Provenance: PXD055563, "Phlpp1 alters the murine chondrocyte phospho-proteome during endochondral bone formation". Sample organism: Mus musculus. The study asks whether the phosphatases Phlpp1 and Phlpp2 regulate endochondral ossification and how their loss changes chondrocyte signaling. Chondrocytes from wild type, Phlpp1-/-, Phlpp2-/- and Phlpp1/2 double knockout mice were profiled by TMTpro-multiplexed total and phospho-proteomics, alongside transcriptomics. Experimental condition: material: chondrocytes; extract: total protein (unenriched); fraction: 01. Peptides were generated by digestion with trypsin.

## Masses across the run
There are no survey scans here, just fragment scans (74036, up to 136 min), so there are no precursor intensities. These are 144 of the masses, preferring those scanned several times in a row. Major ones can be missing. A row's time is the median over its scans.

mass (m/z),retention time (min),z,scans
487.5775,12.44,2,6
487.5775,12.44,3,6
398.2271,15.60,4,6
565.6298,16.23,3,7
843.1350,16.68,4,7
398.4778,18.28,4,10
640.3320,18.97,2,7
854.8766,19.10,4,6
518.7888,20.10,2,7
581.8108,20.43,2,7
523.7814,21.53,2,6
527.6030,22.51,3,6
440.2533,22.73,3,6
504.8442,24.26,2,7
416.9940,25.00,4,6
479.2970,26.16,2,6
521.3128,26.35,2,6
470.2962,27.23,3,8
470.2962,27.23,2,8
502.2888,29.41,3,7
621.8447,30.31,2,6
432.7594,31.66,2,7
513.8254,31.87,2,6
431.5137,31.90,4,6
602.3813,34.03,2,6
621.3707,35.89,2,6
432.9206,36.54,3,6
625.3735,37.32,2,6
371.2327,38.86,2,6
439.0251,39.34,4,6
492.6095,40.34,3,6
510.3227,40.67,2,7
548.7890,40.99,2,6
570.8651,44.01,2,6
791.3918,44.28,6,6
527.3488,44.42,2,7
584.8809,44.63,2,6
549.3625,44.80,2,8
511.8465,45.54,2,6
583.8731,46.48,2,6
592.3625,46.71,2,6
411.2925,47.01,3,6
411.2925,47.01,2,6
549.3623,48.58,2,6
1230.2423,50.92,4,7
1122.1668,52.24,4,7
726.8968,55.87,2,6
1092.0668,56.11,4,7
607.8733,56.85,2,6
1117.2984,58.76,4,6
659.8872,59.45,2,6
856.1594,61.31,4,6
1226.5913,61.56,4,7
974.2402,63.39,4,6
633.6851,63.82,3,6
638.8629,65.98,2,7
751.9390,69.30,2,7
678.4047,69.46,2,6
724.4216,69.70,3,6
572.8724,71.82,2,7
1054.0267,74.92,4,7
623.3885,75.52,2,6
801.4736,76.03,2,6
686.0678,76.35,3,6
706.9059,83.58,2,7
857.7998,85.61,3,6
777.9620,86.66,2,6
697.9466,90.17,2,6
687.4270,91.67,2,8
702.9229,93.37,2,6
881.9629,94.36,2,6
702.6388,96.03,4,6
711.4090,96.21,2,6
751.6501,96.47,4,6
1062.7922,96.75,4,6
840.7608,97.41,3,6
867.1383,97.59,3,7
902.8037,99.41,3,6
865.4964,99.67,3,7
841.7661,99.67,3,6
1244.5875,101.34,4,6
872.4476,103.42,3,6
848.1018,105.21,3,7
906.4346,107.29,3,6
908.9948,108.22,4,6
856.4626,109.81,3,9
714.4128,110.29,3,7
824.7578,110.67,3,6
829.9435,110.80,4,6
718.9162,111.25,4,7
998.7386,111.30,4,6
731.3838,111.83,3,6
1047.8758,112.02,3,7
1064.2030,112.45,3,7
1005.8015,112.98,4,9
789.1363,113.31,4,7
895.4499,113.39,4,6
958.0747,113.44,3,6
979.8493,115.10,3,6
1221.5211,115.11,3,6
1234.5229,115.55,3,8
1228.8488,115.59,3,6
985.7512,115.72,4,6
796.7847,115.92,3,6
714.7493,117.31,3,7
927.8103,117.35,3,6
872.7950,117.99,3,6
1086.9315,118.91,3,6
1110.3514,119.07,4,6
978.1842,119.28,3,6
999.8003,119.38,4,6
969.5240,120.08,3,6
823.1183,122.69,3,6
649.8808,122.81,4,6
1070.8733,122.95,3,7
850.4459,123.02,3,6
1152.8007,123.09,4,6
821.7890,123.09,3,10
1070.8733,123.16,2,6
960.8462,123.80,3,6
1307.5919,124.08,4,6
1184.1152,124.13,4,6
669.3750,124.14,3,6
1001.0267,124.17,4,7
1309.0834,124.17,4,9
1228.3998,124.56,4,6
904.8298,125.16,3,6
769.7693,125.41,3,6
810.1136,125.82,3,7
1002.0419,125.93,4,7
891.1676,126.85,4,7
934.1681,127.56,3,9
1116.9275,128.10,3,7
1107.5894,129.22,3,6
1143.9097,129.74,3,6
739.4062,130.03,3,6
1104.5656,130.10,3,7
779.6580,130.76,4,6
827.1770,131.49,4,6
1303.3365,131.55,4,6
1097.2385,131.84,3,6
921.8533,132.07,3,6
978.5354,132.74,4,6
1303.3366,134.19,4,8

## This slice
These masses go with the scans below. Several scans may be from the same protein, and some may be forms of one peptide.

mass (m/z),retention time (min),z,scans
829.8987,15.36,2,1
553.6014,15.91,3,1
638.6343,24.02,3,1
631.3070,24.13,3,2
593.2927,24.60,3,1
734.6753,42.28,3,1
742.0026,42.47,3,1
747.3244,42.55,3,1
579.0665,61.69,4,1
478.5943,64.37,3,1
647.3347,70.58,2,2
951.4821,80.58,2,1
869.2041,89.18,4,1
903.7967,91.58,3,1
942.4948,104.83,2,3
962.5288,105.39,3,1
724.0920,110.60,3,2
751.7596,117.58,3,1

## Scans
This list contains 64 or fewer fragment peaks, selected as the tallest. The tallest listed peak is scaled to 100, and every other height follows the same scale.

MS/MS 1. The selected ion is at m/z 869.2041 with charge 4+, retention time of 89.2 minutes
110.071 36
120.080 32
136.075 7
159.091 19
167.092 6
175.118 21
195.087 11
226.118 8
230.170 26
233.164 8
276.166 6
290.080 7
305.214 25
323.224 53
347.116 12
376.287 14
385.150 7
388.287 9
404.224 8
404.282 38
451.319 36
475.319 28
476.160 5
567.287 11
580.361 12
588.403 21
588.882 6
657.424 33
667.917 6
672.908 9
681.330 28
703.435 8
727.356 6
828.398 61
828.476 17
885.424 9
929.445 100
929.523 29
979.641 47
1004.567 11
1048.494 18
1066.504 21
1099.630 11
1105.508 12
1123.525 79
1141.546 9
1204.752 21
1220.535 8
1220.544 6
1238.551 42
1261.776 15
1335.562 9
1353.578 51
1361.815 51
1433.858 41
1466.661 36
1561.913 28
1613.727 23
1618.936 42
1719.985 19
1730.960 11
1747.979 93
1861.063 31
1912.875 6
Plausible peptides: not identified

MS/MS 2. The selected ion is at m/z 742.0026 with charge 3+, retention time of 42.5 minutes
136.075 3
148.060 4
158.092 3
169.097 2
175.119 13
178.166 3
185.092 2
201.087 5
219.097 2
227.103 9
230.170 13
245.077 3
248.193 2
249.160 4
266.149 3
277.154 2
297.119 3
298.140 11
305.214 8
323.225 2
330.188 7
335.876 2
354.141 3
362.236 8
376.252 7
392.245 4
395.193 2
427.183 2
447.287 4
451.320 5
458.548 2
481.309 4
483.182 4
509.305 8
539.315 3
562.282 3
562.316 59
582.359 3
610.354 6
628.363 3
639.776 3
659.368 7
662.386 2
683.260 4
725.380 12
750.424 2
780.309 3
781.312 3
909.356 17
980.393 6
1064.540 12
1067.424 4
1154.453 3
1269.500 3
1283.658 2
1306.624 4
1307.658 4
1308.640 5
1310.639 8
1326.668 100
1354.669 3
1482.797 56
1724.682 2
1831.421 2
Plausible peptides:
1. (tmtpro)-AADPPAENSSAPEAEQGGAE, carrying a sodium ion in place of a proton (+21.982 Da) at an undetermined site (90%)
Source protein: Y-box-binding protein 1 (Ybx1, P62960)
Annotated peaks:
136.075 3 ?
148.060 4 y_1
158.092 3 ?
169.097 2 ?
175.119 13 ?
178.166 3 ?
185.092 2 ?
201.087 5 y_2-H2O
219.097 2 y_2
227.103 9 ?
230.170 13 ?
245.077 3 ?
248.193 2 ?
249.160 4 ?
266.149 3 internal-PPA
277.154 2 ?
297.119 3 ?
298.140 11 internal-PAE
305.214 8 whole tag
323.225 2 ?
330.188 7 ?
335.876 2 ?
354.141 3 ?
362.236 8 ?
376.252 7 b_1
392.245 4 ?
395.193 2 internal-PPAE
427.183 2 ?
447.287 4 b_2
451.320 5 ?
458.548 2 ?
481.309 4 ?
483.182 4 ?
509.305 8 ?
539.315 3 ?
562.282 3 ?
562.316 59 b_3
582.359 3 ?
610.354 6 ?
628.363 3 ?
639.776 3 ?
659.368 7 b_4
662.386 2 ?
683.260 4 y_7
725.380 12 ?
750.424 2 ?
780.309 3 ?
781.312 3 ?
909.356 17 y_9
980.393 6 y_10
1064.540 12 ?
1067.424 4 y_11
1154.453 3 y_12
1269.500 3 ?
1283.658 2 ?
1306.624 4 ?
1307.658 4 ?
1308.640 5 ?
1310.639 8 ?
1326.668 100 ?
1354.669 3 ?
1482.797 56 ?
1724.682 2 ?
1831.421 2 ?

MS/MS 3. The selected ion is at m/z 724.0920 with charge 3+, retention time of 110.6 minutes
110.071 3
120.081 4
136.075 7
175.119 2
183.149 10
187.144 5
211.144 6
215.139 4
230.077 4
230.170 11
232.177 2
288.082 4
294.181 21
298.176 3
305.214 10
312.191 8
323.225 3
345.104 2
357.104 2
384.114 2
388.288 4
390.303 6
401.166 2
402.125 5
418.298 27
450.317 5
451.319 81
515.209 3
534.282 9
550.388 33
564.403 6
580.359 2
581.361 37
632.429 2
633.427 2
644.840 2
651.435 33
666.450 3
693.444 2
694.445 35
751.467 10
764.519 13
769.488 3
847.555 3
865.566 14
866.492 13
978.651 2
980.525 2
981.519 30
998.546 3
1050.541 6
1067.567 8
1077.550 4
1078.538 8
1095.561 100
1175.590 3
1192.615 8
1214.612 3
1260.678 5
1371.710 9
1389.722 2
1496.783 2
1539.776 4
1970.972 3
Plausible peptides:
1. (tmtpro)-IYIGDDNPLTLTVK(tmtpro) (99%)
Source protein: Integrin alpha-V (Itgav, P43406)
Annotated peaks:
110.071 3 ?
120.081 4 ?
136.075 7 Y immonium
175.119 2 ?
183.149 10 internal-PL-CO
187.144 5 internal-LT-CO
211.144 6 internal-PL
215.139 4 internal-LT
230.077 4 internal-DN
230.170 11 ?
232.177 2 ?
288.082 4 internal-GDD
294.181 21 internal-PLT-H2O
298.176 3 ?
305.214 10 whole tag
312.191 8 internal-PLT
323.225 3 ?
345.104 2 internal-DDN
357.104 2 ?
384.114 2 ?
388.288 4 ?
390.303 6 a_1
401.166 2 internal-IGDD
402.125 5 internal-GDDN
418.298 27 b_1
450.317 5 ?
451.319 81 y_1
515.209 3 ?
534.282 9 ?
550.388 33 y_2
564.403 6 ?
580.359 2 ?
581.361 37 b_2
632.429 2 ?
633.427 2 y_3-H2O
644.840 2 ?
651.435 33 y_3
666.450 3 a_3
693.444 2 ?
694.445 35 b_3
751.467 10 b_4
764.519 13 y_4
769.488 3 ?
847.555 3 y_5-H2O
865.566 14 y_5
866.492 13 b_5
978.651 2 y_6
980.525 2 ?
981.519 30 b_6
998.546 3 ?
1050.541 6 ?
1067.567 8 a_7
1077.550 4 b_7-H2O
1078.538 8 b_7-NH3
1095.561 100 b_7
1175.590 3 b_8-NH3
1192.615 8 b_8
1214.612 3 ?
1260.678 5 ?
1371.710 9 ?
1389.722 2 b_10-NH3
1496.783 2 ?
1539.776 4 ?
1970.972 3 ?

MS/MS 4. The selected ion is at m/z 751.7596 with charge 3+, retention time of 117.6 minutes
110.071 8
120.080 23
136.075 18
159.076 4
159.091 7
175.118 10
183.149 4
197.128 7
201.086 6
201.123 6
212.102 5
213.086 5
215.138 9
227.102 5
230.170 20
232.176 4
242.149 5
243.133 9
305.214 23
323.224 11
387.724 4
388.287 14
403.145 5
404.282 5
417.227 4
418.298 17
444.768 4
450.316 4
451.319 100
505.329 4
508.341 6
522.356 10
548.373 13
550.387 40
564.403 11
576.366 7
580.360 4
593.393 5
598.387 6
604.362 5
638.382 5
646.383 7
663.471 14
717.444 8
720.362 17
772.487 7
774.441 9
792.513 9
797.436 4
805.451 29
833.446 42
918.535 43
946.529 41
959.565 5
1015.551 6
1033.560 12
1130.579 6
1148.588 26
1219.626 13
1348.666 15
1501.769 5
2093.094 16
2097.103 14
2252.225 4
Plausible peptides:
1. (tmtpro)-FH(ox)DIISDAEIEIVK(tmtpro) (70%)
Source protein: Prolyl 4-hydroxylase subunit alpha-1 (P4ha1, Q60715), if the peptide is right
Annotated peaks:
110.071 8 H immonium
120.080 23 F immonium
136.075 18 ?
159.076 4 ?
159.091 7 ?
175.118 10 ?
183.149 4 ?
197.128 7 ?
201.086 6 internal-AE
201.123 6 internal-IS
212.102 5 ?
213.086 5 ?
215.138 9 internal-EI-CO
227.102 5 ?
230.170 20 ?
232.176 4 ?
242.149 5 ?
243.133 9 internal-EI
305.214 23 whole tag
323.224 11 ?
387.724 4 ?
388.287 14 ?
403.145 5 internal-SDAE
404.282 5 ?
417.227 4 b_4++
418.298 17 ?
444.768 4 ?
450.316 4 ?
451.319 100 y_1
505.329 4 ?
508.341 6 ?
522.356 10 ?
548.373 13 ?
550.387 40 y_2
564.403 11 ?
576.366 7 ?
580.360 4 ?
593.393 5 ?
598.387 6 ?
604.362 5 ?
638.382 5 ?
646.383 7 ?
663.471 14 y_3
717.444 8 ?
720.362 17 b_3
772.487 7 ?
774.441 9 ?
792.513 9 y_4
797.436 4 ?
805.451 29 a_4
833.446 42 b_4
918.535 43 a_5
946.529 41 b_5
959.565 5 ?
1015.551 6 b_6-H2O
1033.560 12 b_6
1130.579 6 b_7-H2O
1148.588 26 b_7
1219.626 13 b_8
1348.666 15 b_9
1501.769 5 ?
2093.094 16 ?
2097.103 14 ?
2252.225 4 ?

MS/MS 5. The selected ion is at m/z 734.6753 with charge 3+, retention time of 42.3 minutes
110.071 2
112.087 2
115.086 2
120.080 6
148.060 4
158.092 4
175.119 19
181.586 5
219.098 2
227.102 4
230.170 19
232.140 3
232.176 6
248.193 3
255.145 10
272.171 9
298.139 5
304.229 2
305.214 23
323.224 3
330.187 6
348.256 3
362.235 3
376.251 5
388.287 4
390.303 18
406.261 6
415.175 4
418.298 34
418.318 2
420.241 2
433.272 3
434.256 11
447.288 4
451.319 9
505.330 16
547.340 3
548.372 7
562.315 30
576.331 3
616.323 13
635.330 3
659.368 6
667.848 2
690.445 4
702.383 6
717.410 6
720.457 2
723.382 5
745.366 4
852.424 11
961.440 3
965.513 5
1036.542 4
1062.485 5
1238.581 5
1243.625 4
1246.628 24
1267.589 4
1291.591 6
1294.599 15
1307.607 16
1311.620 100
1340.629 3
Relative to scan 2, the neutral mass is about 21.98 Da lighter. Recurring here: scan 2's b_1, b_2, b_3, b_4, y_1 and y_2.
Plausible peptides:
1. (tmtpro)-AADPPAENSSAPEAEQGGAE (90%)
Source protein: Y-box-binding protein 1 (Ybx1, P62960)
Annotated peaks:
110.071 2 ?
112.087 2 ?
115.086 2 ?
120.080 6 ?
148.060 4 y_1
158.092 4 ?
175.119 19 ?
181.586 5 ?
219.098 2 y_2
227.102 4 ?
230.170 19 ?
232.140 3 ?
232.176 6 ?
248.193 3 ?
255.145 10 ?
272.171 9 ?
298.139 5 ?
304.229 2 ?
305.214 23 whole tag
323.224 3 ?
330.187 6 ?
348.256 3 a_1
362.235 3 ?
376.251 5 b_1
388.287 4 ?
390.303 18 ?
406.261 6 ?
415.175 4 ?
418.298 34 ?
418.318 2 ?
420.241 2 ?
433.272 3 ?
434.256 11 ?
447.288 4 b_2
451.319 9 ?
505.330 16 ?
547.340 3 ?
548.372 7 ?
562.315 30 b_3
576.331 3 ?
616.323 13 ?
635.330 3 ?
659.368 6 b_4
667.848 2 ?
690.445 4 ?
702.383 6 ?
717.410 6 ?
720.457 2 ?
723.382 5 ?
745.366 4 ?
852.424 11 ?
961.440 3 ?
965.513 5 ?
1036.542 4 ?
1062.485 5 ?
1238.581 5 ?
1243.625 4 ?
1246.628 24 ?
1267.589 4 ?
1291.591 6 ?
1294.599 15 ?
1307.607 16 ?
1311.620 100 ?
1340.629 3 ?

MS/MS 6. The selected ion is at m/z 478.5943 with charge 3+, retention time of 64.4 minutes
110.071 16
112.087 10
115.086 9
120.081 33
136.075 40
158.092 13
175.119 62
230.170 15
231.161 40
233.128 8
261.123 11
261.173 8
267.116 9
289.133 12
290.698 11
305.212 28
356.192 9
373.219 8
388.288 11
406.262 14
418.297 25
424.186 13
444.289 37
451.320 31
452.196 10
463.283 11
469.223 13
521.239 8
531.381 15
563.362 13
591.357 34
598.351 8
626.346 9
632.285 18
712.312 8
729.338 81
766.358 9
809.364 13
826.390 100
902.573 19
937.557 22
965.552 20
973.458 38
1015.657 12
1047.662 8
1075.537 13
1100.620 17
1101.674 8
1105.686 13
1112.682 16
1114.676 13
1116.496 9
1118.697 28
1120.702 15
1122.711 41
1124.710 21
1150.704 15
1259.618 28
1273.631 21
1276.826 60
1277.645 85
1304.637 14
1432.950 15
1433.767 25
Plausible peptides:
1. (tmtpro)-RFPPYYMR (99%)
Source protein: Y-box-binding protein 1 (Ybx1, P62960)
Annotated peaks:
110.071 16 ?
112.087 10 R-NH3 immonium
115.086 9 ?
120.081 33 F immonium
136.075 40 Y immonium
158.092 13 y_1-NH3
175.119 62 y_1
230.170 15 ?
231.161 40 b_1++
233.128 8 ?
261.123 11 ?
261.173 8 ?
267.116 9 ?
289.133 12 y_2-NH3
290.698 11 ?
305.212 28 whole tag
356.192 9 ?
373.219 8 ?
388.288 11 ?
406.262 14 ?
418.297 25 ?
424.186 13 internal-PYY
444.289 37 ?
451.320 31 ?
452.196 10 y_3-NH3
463.283 11 ?
469.223 13 y_3
521.239 8 internal-PPYY
531.381 15 ?
563.362 13 ?
591.357 34 b_2-NH3
598.351 8 ?
626.346 9 ?
632.285 18 y_4
712.312 8 y_5-NH3
729.338 81 y_5
766.358 9 ?
809.364 13 y_6-NH3
826.390 100 y_6
902.573 19 ?
937.557 22 a_5
965.552 20 b_5
973.458 38 y_7
1015.657 12 ?
1047.662 8 ?
1075.537 13 ?
1100.620 17 ?
1101.674 8 ?
1105.686 13 ?
1112.682 16 ?
1114.676 13 ?
1116.496 9 ?
1118.697 28 ?
1120.702 15 ?
1122.711 41 ?
1124.710 21 ?
1150.704 15 ?
1259.618 28 ?
1273.631 21 ?
1276.826 60 ?
1277.645 85 ?
1304.637 14 ?
1432.950 15 ?
1433.767 25 precursor

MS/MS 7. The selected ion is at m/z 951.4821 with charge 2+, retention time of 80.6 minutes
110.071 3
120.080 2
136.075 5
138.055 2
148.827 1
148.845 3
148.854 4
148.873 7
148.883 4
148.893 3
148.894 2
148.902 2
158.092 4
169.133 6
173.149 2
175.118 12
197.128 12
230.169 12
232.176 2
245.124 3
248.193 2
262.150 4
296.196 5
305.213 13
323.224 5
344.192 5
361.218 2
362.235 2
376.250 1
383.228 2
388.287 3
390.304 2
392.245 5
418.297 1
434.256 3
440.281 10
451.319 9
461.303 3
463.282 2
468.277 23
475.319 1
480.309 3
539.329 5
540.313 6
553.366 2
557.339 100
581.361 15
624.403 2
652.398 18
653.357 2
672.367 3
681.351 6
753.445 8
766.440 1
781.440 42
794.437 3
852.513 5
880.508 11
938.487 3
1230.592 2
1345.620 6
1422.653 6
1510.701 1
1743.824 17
Plausible peptides:
1. (tmtpro)-SAW(diox)LSGYEDPVVSR (90%)
Source protein: Prolyl 4-hydroxylase subunit alpha-1 (P4ha1, Q60715)
Annotated peaks:
110.071 3 ?
120.080 2 ?
136.075 5 Y immonium
138.055 2 ?
148.827 1 ?
148.845 3 ?
148.854 4 ?
148.873 7 ?
148.883 4 ?
148.893 3 ?
148.894 2 ?
148.902 2 ?
158.092 4 y_1-NH3
169.133 6 ?
173.149 2 ?
175.118 12 y_1
197.128 12 ?
230.169 12 ?
232.176 2 ?
245.124 3 y_2-NH3
248.193 2 ?
262.150 4 y_2
296.196 5 internal-PVV
305.213 13 whole tag
323.224 5 ?
344.192 5 y_3-NH3
361.218 2 y_3
362.235 2 ?
376.250 1 ?
383.228 2 internal-PVVS
388.287 3 ?
390.304 2 ?
392.245 5 b_1
418.297 1 ?
434.256 3 ?
440.281 10 ?
451.319 9 ?
461.303 3 ?
463.282 2 b_2
468.277 23 ?
475.319 1 ?
480.309 3 ?
539.329 5 y_5-H2O
540.313 6 y_5-NH3
553.366 2 ?
557.339 100 y_5
581.361 15 ?
624.403 2 ?
652.398 18 ?
653.357 2 a_3
672.367 3 y_6
681.351 6 b_3
753.445 8 ?
766.440 1 a_4
781.440 42 ?
794.437 3 b_4
852.513 5 ?
880.508 11 ?
938.487 3 b_6
1230.592 2 b_8
1345.620 6 b_9
1422.653 6 y_12-NH3
1510.701 1 y_13
1743.824 17 ?

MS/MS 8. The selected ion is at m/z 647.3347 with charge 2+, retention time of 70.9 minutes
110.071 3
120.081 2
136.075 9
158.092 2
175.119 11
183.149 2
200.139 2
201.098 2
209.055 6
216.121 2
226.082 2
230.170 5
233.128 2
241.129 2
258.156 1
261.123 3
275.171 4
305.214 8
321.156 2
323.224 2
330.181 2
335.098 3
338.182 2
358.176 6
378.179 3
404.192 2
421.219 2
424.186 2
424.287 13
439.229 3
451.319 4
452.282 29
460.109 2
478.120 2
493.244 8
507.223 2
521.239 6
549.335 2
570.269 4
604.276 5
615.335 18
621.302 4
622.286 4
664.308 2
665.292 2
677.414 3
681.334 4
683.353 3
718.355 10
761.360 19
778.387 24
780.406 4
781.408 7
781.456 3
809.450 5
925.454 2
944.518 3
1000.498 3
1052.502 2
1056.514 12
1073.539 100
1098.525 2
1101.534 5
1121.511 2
Plausible peptides:
1. (tmtpro)-FPPYYM(ox)R (90%)
2. (tmtpro)-FPPYM(ox)YR (5%)
Source protein: Y-box-binding protein 1 (Ybx1, P62960)
Annotated peaks, assuming the first:
110.071 3 ?
120.081 2 F immonium
136.075 9 Y immonium
158.092 2 y_1-NH3
175.119 11 y_1
183.149 2 ?
200.139 2 ?
201.098 2 ?
209.055 6 ?
216.121 2 ?
226.082 2 ?
230.170 5 ?
233.128 2 ?
241.129 2 ?
258.156 1 y_2-CH4SO
261.123 3 ?
275.171 4 ?
305.214 8 whole tag
321.156 2 ?
323.224 2 ?
330.181 2 ?
335.098 3 ?
338.182 2 ?
358.176 6 ?
378.179 3 ?
404.192 2 ?
421.219 2 y_3-CH4SO
424.186 2 ?
424.287 13 a_1
439.229 3 ?
451.319 4 ?
452.282 29 b_1
460.109 2 ?
478.120 2 ?
493.244 8 ?
507.223 2 ?
521.239 6 ?
549.335 2 b_2
570.269 4 ?
604.276 5 ?
615.335 18 precursor-CH4SO++
621.302 4 ?
622.286 4 ?
664.308 2 ?
665.292 2 ?
677.414 3 ?
681.334 4 y_5-CH4SO
683.353 3 ?
718.355 10 ?
761.360 19 ?
778.387 24 y_6-CH4SO
780.406 4 ?
781.408 7 ?
781.456 3 a_4
809.450 5 b_4
925.454 2 ?
944.518 3 ?
1000.498 3 ?
1052.502 2 ?
1056.514 12 ?
1073.539 100 ?
1098.525 2 ?
1101.534 5 b_6-H2O
1121.511 2 ?

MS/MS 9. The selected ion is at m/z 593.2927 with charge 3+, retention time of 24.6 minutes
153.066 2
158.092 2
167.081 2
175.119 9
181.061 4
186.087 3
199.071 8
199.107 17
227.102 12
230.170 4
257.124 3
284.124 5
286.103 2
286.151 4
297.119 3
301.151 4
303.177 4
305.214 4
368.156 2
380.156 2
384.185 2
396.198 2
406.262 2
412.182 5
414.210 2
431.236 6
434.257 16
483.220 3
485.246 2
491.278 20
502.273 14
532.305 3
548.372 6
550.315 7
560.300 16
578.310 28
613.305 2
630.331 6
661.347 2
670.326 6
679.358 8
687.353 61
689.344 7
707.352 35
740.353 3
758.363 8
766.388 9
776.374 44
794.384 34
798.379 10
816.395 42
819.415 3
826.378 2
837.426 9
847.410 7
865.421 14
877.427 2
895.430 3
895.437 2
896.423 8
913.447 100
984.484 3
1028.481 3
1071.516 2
Plausible peptides:
1. (tmtpro)-EGSESAPEGQAQQR (99%)
Source protein: Y-box-binding protein 1 (Ybx1, P62960)
Annotated peaks:
153.066 2 ?
158.092 2 y_1-NH3
167.081 2 ?
175.119 9 y_1
181.061 4 ?
186.087 3 internal-GQ
199.071 8 ?
199.107 17 internal-PE-CO
227.102 12 internal-PE
230.170 4 ?
257.124 3 internal-QQ
284.124 5 internal-PEG
286.103 2 ?
286.151 4 y_2-NH3
297.119 3 ?
301.151 4 ?
303.177 4 y_2
305.214 4 whole tag
368.156 2 ?
380.156 2 ?
384.185 2 ?
396.198 2 ?
406.262 2 a_1
412.182 5 internal-PEGQ
414.210 2 y_3-NH3
431.236 6 y_3
434.257 16 b_1
483.220 3 internal-PEGQA
485.246 2 y_4-NH3
491.278 20 b_2
502.273 14 y_4
532.305 3 ?
548.372 6 ?
550.315 7 a_3
560.300 16 b_3-H2O
578.310 28 b_3
613.305 2 y_5-NH3
630.331 6 y_5
661.347 2 ?
670.326 6 y_6-NH3
679.358 8 a_4
687.353 61 y_6
689.344 7 b_4-H2O
707.352 35 b_4
740.353 3 ?
758.363 8 ?
766.388 9 a_5
776.374 44 b_5-H2O
794.384 34 b_5
798.379 10 y_7-H2O
816.395 42 y_7
819.415 3 ?
826.378 2 ?
837.426 9 a_6
847.410 7 b_6-H2O
865.421 14 b_6
877.427 2 ?
895.430 3 ?
895.437 2 y_8-H2O
896.423 8 y_8-NH3
913.447 100 y_8
984.484 3 y_9
1028.481 3 ?
1071.516 2 y_10

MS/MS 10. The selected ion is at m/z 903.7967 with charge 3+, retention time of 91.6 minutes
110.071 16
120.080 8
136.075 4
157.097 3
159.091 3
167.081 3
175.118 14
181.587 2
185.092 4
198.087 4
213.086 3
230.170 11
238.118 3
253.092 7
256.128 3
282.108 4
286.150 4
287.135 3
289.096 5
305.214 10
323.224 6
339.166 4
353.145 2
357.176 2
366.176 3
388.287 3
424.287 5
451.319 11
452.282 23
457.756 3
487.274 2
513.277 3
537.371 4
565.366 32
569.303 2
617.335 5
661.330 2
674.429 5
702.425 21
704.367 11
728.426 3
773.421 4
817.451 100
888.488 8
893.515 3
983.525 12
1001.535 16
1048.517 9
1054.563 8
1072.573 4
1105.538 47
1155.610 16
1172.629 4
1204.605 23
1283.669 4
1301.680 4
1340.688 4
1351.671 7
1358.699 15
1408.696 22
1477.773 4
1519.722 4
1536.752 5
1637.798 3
Plausible peptides:
1. (tmtpro)-FLHDPSATQGFVGC(cam)ALSSNIQR (98%)
Source protein: Methanethiol oxidase (Selenbp1, P17563) (or a close relative)
Annotated peaks:
110.071 16 H immonium
120.080 8 F immonium
136.075 4 ?
157.097 3 internal-VG
159.091 3 ?
167.081 3 internal-PS-H2O
175.118 14 y_1
181.587 2 ?
185.092 4 internal-PS
198.087 4 ?
213.086 3 internal-DP
230.170 11 ?
238.118 3 internal-PSA-H2O
253.092 7 internal-HD
256.128 3 internal-PSA
282.108 4 ?
286.150 4 y_2-NH3
287.135 3 internal-TQG
289.096 5 internal-GC(cam)A
305.214 10 whole tag
323.224 6 ?
339.166 4 ?
353.145 2 ?
357.176 2 internal-PSAT
366.176 3 internal-LHD
388.287 3 ?
424.287 5 a_1
451.319 11 ?
452.282 23 b_1
457.756 3 b_5++
487.274 2 ?
513.277 3 y_4-NH3
537.371 4 a_2
565.366 32 b_2
569.303 2 ?
617.335 5 y_5
661.330 2 ?
674.429 5 a_3
702.425 21 b_3
704.367 11 y_6
728.426 3 ?
773.421 4 ?
817.451 100 b_4
888.488 8 y_8
893.515 3 ?
983.525 12 b_6-H2O
1001.535 16 b_6
1048.517 9 y_9
1054.563 8 b_7-H2O
1072.573 4 b_7
1105.538 47 y_10
1155.610 16 b_8-H2O
1172.629 4 ?
1204.605 23 y_11
1283.669 4 b_9-H2O
1301.680 4 b_9
1340.688 4 b_10-H2O
1351.671 7 y_12
1358.699 15 b_10
1408.696 22 y_13
1477.773 4 ?
1519.722 4 y_14-NH3
1536.752 5 y_14
1637.798 3 y_15

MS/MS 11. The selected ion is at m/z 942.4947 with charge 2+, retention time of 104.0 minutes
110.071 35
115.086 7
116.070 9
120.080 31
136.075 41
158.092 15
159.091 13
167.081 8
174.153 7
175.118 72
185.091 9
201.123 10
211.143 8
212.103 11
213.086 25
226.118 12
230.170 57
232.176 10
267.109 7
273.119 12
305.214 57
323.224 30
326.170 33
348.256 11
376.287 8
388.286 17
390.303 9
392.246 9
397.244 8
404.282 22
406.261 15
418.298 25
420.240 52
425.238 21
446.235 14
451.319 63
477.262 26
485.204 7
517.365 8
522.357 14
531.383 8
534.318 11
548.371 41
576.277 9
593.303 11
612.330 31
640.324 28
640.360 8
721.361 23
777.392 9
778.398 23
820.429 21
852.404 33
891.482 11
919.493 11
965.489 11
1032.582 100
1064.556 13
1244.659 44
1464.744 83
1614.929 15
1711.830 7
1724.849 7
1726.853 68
Plausible peptides:
1. (tmtpro)-N(deam)GYPDLVVGAFGVDR (99%)
Source protein: Integrin alpha-V (Itgav, P43406)
Annotated peaks:
110.071 35 ?
115.086 7 ?
116.070 9 ?
120.080 31 F immonium
136.075 41 Y immonium
158.092 15 y_1-NH3
159.091 13 ?
167.081 8 ?
174.153 7 ?
175.118 72 y_1
185.091 9 internal-PD-CO
201.123 10 ?
211.143 8 ?
212.103 11 ?
213.086 25 internal-PD
226.118 12 ?
230.170 57 ?
232.176 10 ?
267.109 7 ?
273.119 12 y_2-NH3
305.214 57 whole tag
323.224 30 ?
326.170 33 internal-PDL
348.256 11 ?
376.287 8 ?
388.286 17 ?
390.303 9 ?
392.246 9 a_1
397.244 8 ?
404.282 22 ?
406.261 15 ?
418.298 25 ?
420.240 52 b_1
425.238 21 internal-PDLV
446.235 14 y_4
451.319 63 ?
477.262 26 b_2
485.204 7 ?
517.365 8 ?
522.357 14 ?
531.383 8 ?
534.318 11 ?
548.371 41 ?
576.277 9 y_5-NH3
593.303 11 y_5
612.330 31 a_3
640.324 28 b_3
640.360 8 ?
721.361 23 y_7
777.392 9 ?
778.398 23 ?
820.429 21 y_8
852.404 33 b_5
891.482 11 ?
919.493 11 y_9
965.489 11 b_6
1032.582 100 y_10
1064.556 13 b_7
1244.659 44 y_12
1464.744 83 y_14
1614.929 15 ?
1711.830 7 ?
1724.849 7 ?
1726.853 68 ?

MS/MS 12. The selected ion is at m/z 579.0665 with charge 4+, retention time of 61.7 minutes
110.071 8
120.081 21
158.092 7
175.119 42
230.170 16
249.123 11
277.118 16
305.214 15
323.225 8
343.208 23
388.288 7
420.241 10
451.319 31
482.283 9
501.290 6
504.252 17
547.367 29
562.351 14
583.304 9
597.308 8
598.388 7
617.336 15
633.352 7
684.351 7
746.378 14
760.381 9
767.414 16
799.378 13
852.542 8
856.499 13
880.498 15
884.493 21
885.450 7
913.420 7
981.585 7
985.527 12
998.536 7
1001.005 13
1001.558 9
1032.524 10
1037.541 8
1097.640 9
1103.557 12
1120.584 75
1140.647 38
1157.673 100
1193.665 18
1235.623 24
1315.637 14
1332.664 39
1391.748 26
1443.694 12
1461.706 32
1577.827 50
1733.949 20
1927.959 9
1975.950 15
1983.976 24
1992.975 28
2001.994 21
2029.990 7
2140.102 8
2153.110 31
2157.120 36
Plausible peptides:
1. (tmtpro)-K(tmtpro)DEPDAFRELGTGNR (99%)
Source protein: Prolyl 4-hydroxylase subunit alpha-1 (P4ha1, Q60715)
Annotated peaks:
110.071 8 ?
120.081 21 F immonium
158.092 7 y_1-NH3
175.119 42 y_1
230.170 16 ?
249.123 11 ?
277.118 16 ?
305.214 15 whole tag
323.225 8 ?
343.208 23 ?
388.288 7 ?
420.241 10 ?
451.319 31 ?
482.283 9 ?
501.290 6 ?
504.252 17 y_5
547.367 29 ?
562.351 14 ?
583.304 9 ?
597.308 8 ?
598.388 7 ?
617.336 15 y_6
633.352 7 ?
684.351 7 ?
746.378 14 y_7
760.381 9 ?
767.414 16 ?
799.378 13 ?
852.542 8 b_2
856.499 13 ?
880.498 15 ?
884.493 21 ?
885.450 7 y_8-NH3
913.420 7 ?
981.585 7 b_3
985.527 12 ?
998.536 7 ?
1001.005 13 ?
1001.558 9 ?
1032.524 10 y_9-NH3
1037.541 8 ?
1097.640 9 ?
1103.557 12 y_10-NH3
1120.584 75 y_10
1140.647 38 ?
1157.673 100 ?
1193.665 18 b_5
1235.623 24 ?
1315.637 14 y_12-NH3
1332.664 39 y_12
1391.748 26 ?
1443.694 12 y_13-H2O
1461.706 32 y_13
1577.827 50 ?
1733.949 20 ?
1927.959 9 ?
1975.950 15 ?
1983.976 24 ?
1992.975 28 ?
2001.994 21 ?
2029.990 7 ?
2140.102 8 ?
2153.110 31 ?
2157.120 36 ?

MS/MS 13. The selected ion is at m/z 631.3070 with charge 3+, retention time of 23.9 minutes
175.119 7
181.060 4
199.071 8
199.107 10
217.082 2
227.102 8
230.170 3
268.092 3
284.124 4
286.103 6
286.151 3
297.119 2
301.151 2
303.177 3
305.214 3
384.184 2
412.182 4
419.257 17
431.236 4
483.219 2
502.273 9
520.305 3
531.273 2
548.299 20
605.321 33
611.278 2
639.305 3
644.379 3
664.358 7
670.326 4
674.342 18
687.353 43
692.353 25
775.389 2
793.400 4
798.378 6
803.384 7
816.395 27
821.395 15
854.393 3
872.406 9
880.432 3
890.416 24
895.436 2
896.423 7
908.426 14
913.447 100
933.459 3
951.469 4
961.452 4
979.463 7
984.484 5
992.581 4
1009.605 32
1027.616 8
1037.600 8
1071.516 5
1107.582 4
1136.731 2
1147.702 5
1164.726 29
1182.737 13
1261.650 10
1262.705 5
Against scan 9, this peptide measures about 114.04 Da heavier. Recurring here: that scan's y_2, y_3, y_4, y_6, y_7, y_8, y_9 and y_10. Shifted by that mass: that scan's b_1 to 548.299 (b_2 here), b_2 to 605.321 (b_3 here), b_3 to 692.353 (b_4 here), b_4 to 821.395 (b_5 here), b_5 to 908.426 (b_6 here).
Plausible peptides:
1. (tmtpro)-NEGSESAPEGQAQQR (99%)
Source protein: Y-box-binding protein 1 (Ybx1, P62960)
Annotated peaks:
175.119 7 y_1
181.060 4 ?
199.071 8 internal-SE-H2O
199.107 10 internal-PE-CO
217.082 2 internal-SE
227.102 8 internal-PE
230.170 3 ?
268.092 3 ?
284.124 4 internal-PEG
286.103 6 ?
286.151 3 y_2-NH3
297.119 2 ?
301.151 2 ?
303.177 3 y_2
305.214 3 whole tag
384.184 2 ?
412.182 4 internal-PEGQ
419.257 17 b_1
431.236 4 y_3
483.219 2 internal-PEGQA
502.273 9 y_4
520.305 3 a_2
531.273 2 b_2-NH3
548.299 20 b_2
605.321 33 b_3
611.278 2 internal-PEGQAQ
639.305 3 ?
644.379 3 ?
664.358 7 a_4
670.326 4 y_6-NH3
674.342 18 b_4-H2O
687.353 43 y_6
692.353 25 b_4
775.389 2 ?
793.400 4 a_5
798.378 6 y_7-H2O
803.384 7 b_5-H2O
816.395 27 y_7
821.395 15 b_5
854.393 3 ?
872.406 9 ?
880.432 3 a_6
890.416 24 b_6-H2O
895.436 2 y_8-H2O
896.423 7 y_8-NH3
908.426 14 b_6
913.447 100 y_8
933.459 3 ?
951.469 4 a_7
961.452 4 b_7-H2O
979.463 7 b_7
984.484 5 y_9
992.581 4 ?
1009.605 32 ?
1027.616 8 ?
1037.600 8 ?
1071.516 5 y_10
1107.582 4 ?
1136.731 2 ?
1147.702 5 ?
1164.726 29 ?
1182.737 13 ?
1261.650 10 ?
1262.705 5 ?

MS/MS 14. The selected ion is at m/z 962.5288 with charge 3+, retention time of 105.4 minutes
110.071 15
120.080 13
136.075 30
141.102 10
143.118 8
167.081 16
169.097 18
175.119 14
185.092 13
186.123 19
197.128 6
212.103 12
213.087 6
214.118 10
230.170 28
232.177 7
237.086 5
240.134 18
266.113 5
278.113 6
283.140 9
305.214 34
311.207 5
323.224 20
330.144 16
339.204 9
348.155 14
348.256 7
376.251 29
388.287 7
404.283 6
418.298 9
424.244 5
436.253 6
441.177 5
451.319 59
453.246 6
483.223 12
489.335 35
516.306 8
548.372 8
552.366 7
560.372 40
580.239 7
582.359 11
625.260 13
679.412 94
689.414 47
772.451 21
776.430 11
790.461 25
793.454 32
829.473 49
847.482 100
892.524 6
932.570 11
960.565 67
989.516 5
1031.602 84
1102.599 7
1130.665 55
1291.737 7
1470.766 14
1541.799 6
Plausible peptides:
1. (tmtpro)-ALAETGIAVPSYYNPAAVNPMK(tmtpro) (99%)
Source protein: Arginine/serine-rich coiled-coil protein 2 (Rsrc2, A2RTL5)
Annotated peaks:
110.071 15 ?
120.080 13 ?
136.075 30 Y immonium
141.102 10 internal-PA-CO
143.118 8 ?
167.081 16 internal-PS-H2O
169.097 18 internal-PA
175.119 14 ?
185.092 13 internal-PS
186.123 19 internal-VN-CO
197.128 6 internal-VP
212.103 12 internal-NP
213.087 6 ?
214.118 10 internal-VN
230.170 28 ?
232.177 7 ?
237.086 5 ?
240.134 18 internal-PAA
266.113 5 ?
278.113 6 internal-YN
283.140 9 internal-NPA
305.214 34 whole tag
311.207 5 ?
323.224 20 ?
330.144 16 internal-PSY-H2O
339.204 9 internal-PAAV
348.155 14 internal-PSY
348.256 7 a_1
376.251 29 b_1
388.287 7 ?
404.283 6 ?
418.298 9 ?
424.244 5 ?
436.253 6 ?
441.177 5 internal-YYN
451.319 59 y_1
453.246 6 internal-PAAVN
483.223 12 ?
489.335 35 b_2
516.306 8 ?
548.372 8 ?
552.366 7 ?
560.372 40 b_3
580.239 7 ?
582.359 11 y_2
625.260 13 internal-PSYYN
679.412 94 y_3
689.414 47 b_4
772.451 21 b_5-H2O
776.430 11 y_4-NH3
790.461 25 b_5
793.454 32 y_4
829.473 49 b_6-H2O
847.482 100 b_6
892.524 6 y_5
932.570 11 a_7
960.565 67 b_7
989.516 5 ?
1031.602 84 b_8
1102.599 7 ?
1130.665 55 b_9
1291.737 7 ?
1470.766 14 ?
1541.799 6 ?

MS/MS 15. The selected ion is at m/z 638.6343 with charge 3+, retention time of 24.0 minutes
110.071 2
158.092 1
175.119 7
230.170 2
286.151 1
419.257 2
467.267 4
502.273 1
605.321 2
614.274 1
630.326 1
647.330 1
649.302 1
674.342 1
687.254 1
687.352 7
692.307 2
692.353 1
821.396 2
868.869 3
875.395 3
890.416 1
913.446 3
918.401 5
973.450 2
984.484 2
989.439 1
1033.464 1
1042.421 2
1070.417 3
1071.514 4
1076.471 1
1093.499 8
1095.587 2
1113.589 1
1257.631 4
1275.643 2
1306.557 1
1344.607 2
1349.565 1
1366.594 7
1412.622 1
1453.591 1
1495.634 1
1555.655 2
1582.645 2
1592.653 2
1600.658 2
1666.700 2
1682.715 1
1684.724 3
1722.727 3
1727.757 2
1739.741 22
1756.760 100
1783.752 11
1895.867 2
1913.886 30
Plausible peptides: not identified

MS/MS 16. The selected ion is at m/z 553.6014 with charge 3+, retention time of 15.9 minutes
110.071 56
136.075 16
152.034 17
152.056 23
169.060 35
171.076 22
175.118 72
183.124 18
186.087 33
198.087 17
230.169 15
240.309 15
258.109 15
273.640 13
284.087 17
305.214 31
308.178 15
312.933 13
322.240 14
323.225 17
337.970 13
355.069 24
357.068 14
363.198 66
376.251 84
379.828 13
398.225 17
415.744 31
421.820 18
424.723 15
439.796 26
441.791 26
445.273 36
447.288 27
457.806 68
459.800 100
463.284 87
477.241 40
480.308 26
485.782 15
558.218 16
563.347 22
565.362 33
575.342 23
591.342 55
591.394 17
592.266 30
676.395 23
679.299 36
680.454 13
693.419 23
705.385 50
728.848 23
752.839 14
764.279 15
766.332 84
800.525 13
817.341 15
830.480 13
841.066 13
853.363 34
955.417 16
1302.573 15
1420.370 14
Plausible peptides:
1. (tmtpro)-ASQNTSSSN(deam)NSTR (90%)
2. (tmtpro)-ASQNTSSSNN(deam)STR (10%)
Source protein: Zinc finger RNA-binding protein (Zfr, O88532)
Annotated peaks, assuming the first:
110.071 56 ?
136.075 16 ?
152.034 17 ?
152.056 23 ?
169.060 35 ?
171.076 22 ?
175.118 72 y_1
183.124 18 ?
186.087 33 ?
198.087 17 ?
230.169 15 ?
240.309 15 ?
258.109 15 ?
273.640 13 ?
284.087 17 ?
305.214 31 whole tag
308.178 15 ?
312.933 13 ?
322.240 14 ?
323.225 17 ?
337.970 13 ?
355.069 24 ?
357.068 14 ?
363.198 66 y_3
376.251 84 b_1
379.828 13 ?
398.225 17 ?
415.744 31 ?
421.820 18 ?
424.723 15 ?
439.796 26 ?
441.791 26 ?
445.273 36 b_2-H2O
447.288 27 ?
457.806 68 ?
459.800 100 ?
463.284 87 b_2
477.241 40 y_4
480.308 26 ?
485.782 15 ?
558.218 16 ?
563.347 22 a_3
565.362 33 ?
575.342 23 ?
591.342 55 b_3
591.394 17 ?
592.266 30 y_5
676.395 23 ?
679.299 36 y_6
680.454 13 ?
693.419 23 ?
705.385 50 b_4
728.848 23 ?
752.839 14 ?
764.279 15 ?
766.332 84 y_7
800.525 13 ?
817.341 15 ?
830.480 13 ?
841.066 13 ?
853.363 34 y_8
955.417 16 ?
1302.573 15 ?
1420.370 14 ?

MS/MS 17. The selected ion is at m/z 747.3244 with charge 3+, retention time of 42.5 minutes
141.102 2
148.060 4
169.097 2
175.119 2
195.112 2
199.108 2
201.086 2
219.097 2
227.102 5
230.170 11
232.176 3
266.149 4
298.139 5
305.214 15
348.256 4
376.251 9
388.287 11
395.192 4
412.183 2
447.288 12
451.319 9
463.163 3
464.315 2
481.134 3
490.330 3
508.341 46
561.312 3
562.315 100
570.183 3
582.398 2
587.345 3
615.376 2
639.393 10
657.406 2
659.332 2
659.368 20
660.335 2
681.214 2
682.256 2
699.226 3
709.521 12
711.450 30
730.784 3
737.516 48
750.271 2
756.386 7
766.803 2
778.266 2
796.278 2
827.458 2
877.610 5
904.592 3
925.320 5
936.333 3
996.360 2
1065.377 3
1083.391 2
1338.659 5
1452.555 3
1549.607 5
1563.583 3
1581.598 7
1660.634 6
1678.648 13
Compared with scan 5, the neutral mass is about 37.95 Da heavier. Recurring here: that scan's b_1, b_2, b_3, b_4, y_1 and y_2.
Plausible peptides:
1. (tmtpro)-AADPPAENSSAPEAEQGGAE with a calcium ion in place of two protons (+37.947 Da); the site is not settled (90%)
Source protein: Y-box-binding protein 1 (Ybx1, P62960)
Annotated peaks:
141.102 2 internal-PA-CO
148.060 4 y_1
169.097 2 internal-PA
175.119 2 ?
195.112 2 internal-PP
199.108 2 internal-PE-CO
201.086 2 y_2-H2O
219.097 2 y_2
227.102 5 internal-PE
230.170 11 ?
232.176 3 ?
266.149 4 internal-PPA
298.139 5 internal-PAE
305.214 15 whole tag
348.256 4 a_1
376.251 9 b_1
388.287 11 ?
395.192 4 internal-PPAE
412.183 2 internal-PAEN
447.288 12 b_2
451.319 9 ?
463.163 3 ?
464.315 2 ?
481.134 3 ?
490.330 3 ?
508.341 46 ?
561.312 3 ?
562.315 100 b_3
570.183 3 ?
582.398 2 ?
587.345 3 ?
615.376 2 ?
639.393 10 ?
657.406 2 ?
659.332 2 ?
659.368 20 b_4
660.335 2 ?
681.214 2 y_7-H2O
682.256 2 ?
699.226 3 y_7
709.521 12 ?
711.450 30 ?
730.784 3 ?
737.516 48 ?
750.271 2 ?
756.386 7 ?
766.803 2 ?
778.266 2 ?
796.278 2 ?
827.458 2 b_6
877.610 5 ?
904.592 3 ?
925.320 5 y_9
936.333 3 ?
996.360 2 y_10
1065.377 3 y_11-H2O
1083.391 2 y_11
1338.659 5 ?
1452.555 3 ?
1549.607 5 ?
1563.583 3 y_16-H2O
1581.598 7 y_16
1660.634 6 y_17-H2O
1678.648 13 y_17

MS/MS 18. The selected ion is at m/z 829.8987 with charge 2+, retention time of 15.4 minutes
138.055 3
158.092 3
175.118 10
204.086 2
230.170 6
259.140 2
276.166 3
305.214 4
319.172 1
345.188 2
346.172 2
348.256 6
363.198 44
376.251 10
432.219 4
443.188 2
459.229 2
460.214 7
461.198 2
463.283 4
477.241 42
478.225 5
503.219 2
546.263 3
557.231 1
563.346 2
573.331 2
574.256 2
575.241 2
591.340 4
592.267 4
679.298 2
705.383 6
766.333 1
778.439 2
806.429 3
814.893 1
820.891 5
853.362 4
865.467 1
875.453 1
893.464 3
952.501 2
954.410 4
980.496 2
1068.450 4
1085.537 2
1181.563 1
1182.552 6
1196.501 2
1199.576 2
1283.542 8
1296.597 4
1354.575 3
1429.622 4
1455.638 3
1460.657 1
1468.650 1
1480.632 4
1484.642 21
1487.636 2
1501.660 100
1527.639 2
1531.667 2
The same neutral mass as scan 16, at another charge. A modification may sit on another residue here, which would move the fragments between the two sites. Shared peaks include scan 16's b_3, b_4, y_1, y_3, y_5, y_6, y_7 and y_8.
Plausible peptides:
1. (tmtpro)-ASQNTSSSNN(deam)STR (90%)
2. (tmtpro)-ASQNTSSSN(deam)NSTR (10%)
Source protein: Zinc finger RNA-binding protein (Zfr, O88532)
Annotated peaks, assuming the first:
138.055 3 ?
158.092 3 y_1-NH3
175.118 10 y_1
204.086 2 ?
230.170 6 ?
259.140 2 y_2-NH3
276.166 3 y_2
305.214 4 whole tag
319.172 1 ?
345.188 2 y_3-H2O
346.172 2 y_3-NH3
348.256 6 a_1
363.198 44 y_3
376.251 10 b_1
432.219 4 ?
443.188 2 ?
459.229 2 ?
460.214 7 y_4-H2O
461.198 2 y_4-NH3
463.283 4 b_2
477.241 42 ?
478.225 5 y_4
503.219 2 ?
546.263 3 ?
557.231 1 ?
563.346 2 a_3
573.331 2 b_3-H2O
574.256 2 y_5-H2O
575.241 2 y_5-NH3
591.340 4 b_3
592.267 4 y_5
679.298 2 y_6
705.383 6 b_4
766.333 1 y_7
778.439 2 a_5
806.429 3 b_5
814.893 1 ?
820.891 5 precursor-H2O++
853.362 4 y_8
865.467 1 a_6
875.453 1 b_6-H2O
893.464 3 b_6
952.501 2 a_7
954.410 4 y_9
980.496 2 b_7
1068.450 4 y_10
1085.537 2 ?
1181.563 1 b_9
1182.552 6 ?
1196.501 2 y_11
1199.576 2 ?
1283.542 8 y_12
1296.597 4 b_10
1354.575 3 ?
1429.622 4 ?
1455.638 3 ?
1460.657 1 ?
1468.650 1 ?
1480.632 4 ?
1484.642 21 ?
1487.636 2 ?
1501.660 100 ?
1527.639 2 ?
1531.667 2 ?

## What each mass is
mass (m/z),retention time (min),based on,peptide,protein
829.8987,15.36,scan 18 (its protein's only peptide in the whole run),(tmtpro)-ASQNTSSSNN(deam)STR (site uncertain),Zfr (rests on one peptide)
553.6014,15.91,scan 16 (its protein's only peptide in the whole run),(tmtpro)-ASQNTSSSN(deam)NSTR (site uncertain),Zfr (rests on one peptide)
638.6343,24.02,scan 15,unknown,-
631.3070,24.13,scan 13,(tmtpro)-NEGSESAPEGQAQQR,Ybx1
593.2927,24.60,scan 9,(tmtpro)-EGSESAPEGQAQQR,Ybx1
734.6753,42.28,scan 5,(tmtpro)-AADPPAENSSAPEAEQGGAE,Ybx1
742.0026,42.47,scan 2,"(tmtpro)-AADPPAENSSAPEAEQGGAE and a sodium ion in place of a proton (+21.982 Da), position not fixed by the fragments",Ybx1
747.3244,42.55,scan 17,"(tmtpro)-AADPPAENSSAPEAEQGGAE plus a calcium ion in place of two protons (+37.947 Da), site not determined",Ybx1
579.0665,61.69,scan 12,(tmtpro)-K(tmtpro)DEPDAFRELGTGNR,P4ha1
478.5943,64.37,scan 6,(tmtpro)-RFPPYYMR,Ybx1
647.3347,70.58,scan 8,(tmtpro)-FPPYYM(ox)R,Ybx1
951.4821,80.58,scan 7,(tmtpro)-SAW(diox)LSGYEDPVVSR,P4ha1
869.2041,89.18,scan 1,unknown,-
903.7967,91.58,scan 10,(tmtpro)-FLHDPSATQGFVGC(cam)ALSSNIQR,Selenbp1 (or a close relative)
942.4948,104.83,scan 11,(tmtpro)-N(deam)GYPDLVVGAFGVDR,Itgav
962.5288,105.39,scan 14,(tmtpro)-ALAETGIAVPSYYNPAAVNPMK(tmtpro),Rsrc2
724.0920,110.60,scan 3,(tmtpro)-IYIGDDNPLTLTVK(tmtpro),Itgav
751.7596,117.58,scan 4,(tmtpro)-FH(ox)DIISDAEIEIVK(tmtpro) (uncertain),"P4ha1, if the peptide is right"

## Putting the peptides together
- Scans 2, 5, 6, 8, 9, 13 and 17: 5 peptides of Y-box-binding protein 1 (Ybx1, P62960). These scans cover residues 169-183, 190-197 and 303-322 of its 322 residues.
- Scans 3 and 11: 2 peptides of Integrin alpha-V (Itgav, P43406). These scans cover residues 447-461 and 647-660 of its 1044 residues.
- Scans 7 and 12: 2 peptides of Prolyl 4-hydroxylase subunit alpha-1 (P4ha1, Q60715). These scans cover residues 383-396 and 435-449 of its 534 residues. Scan 4 may belong here too.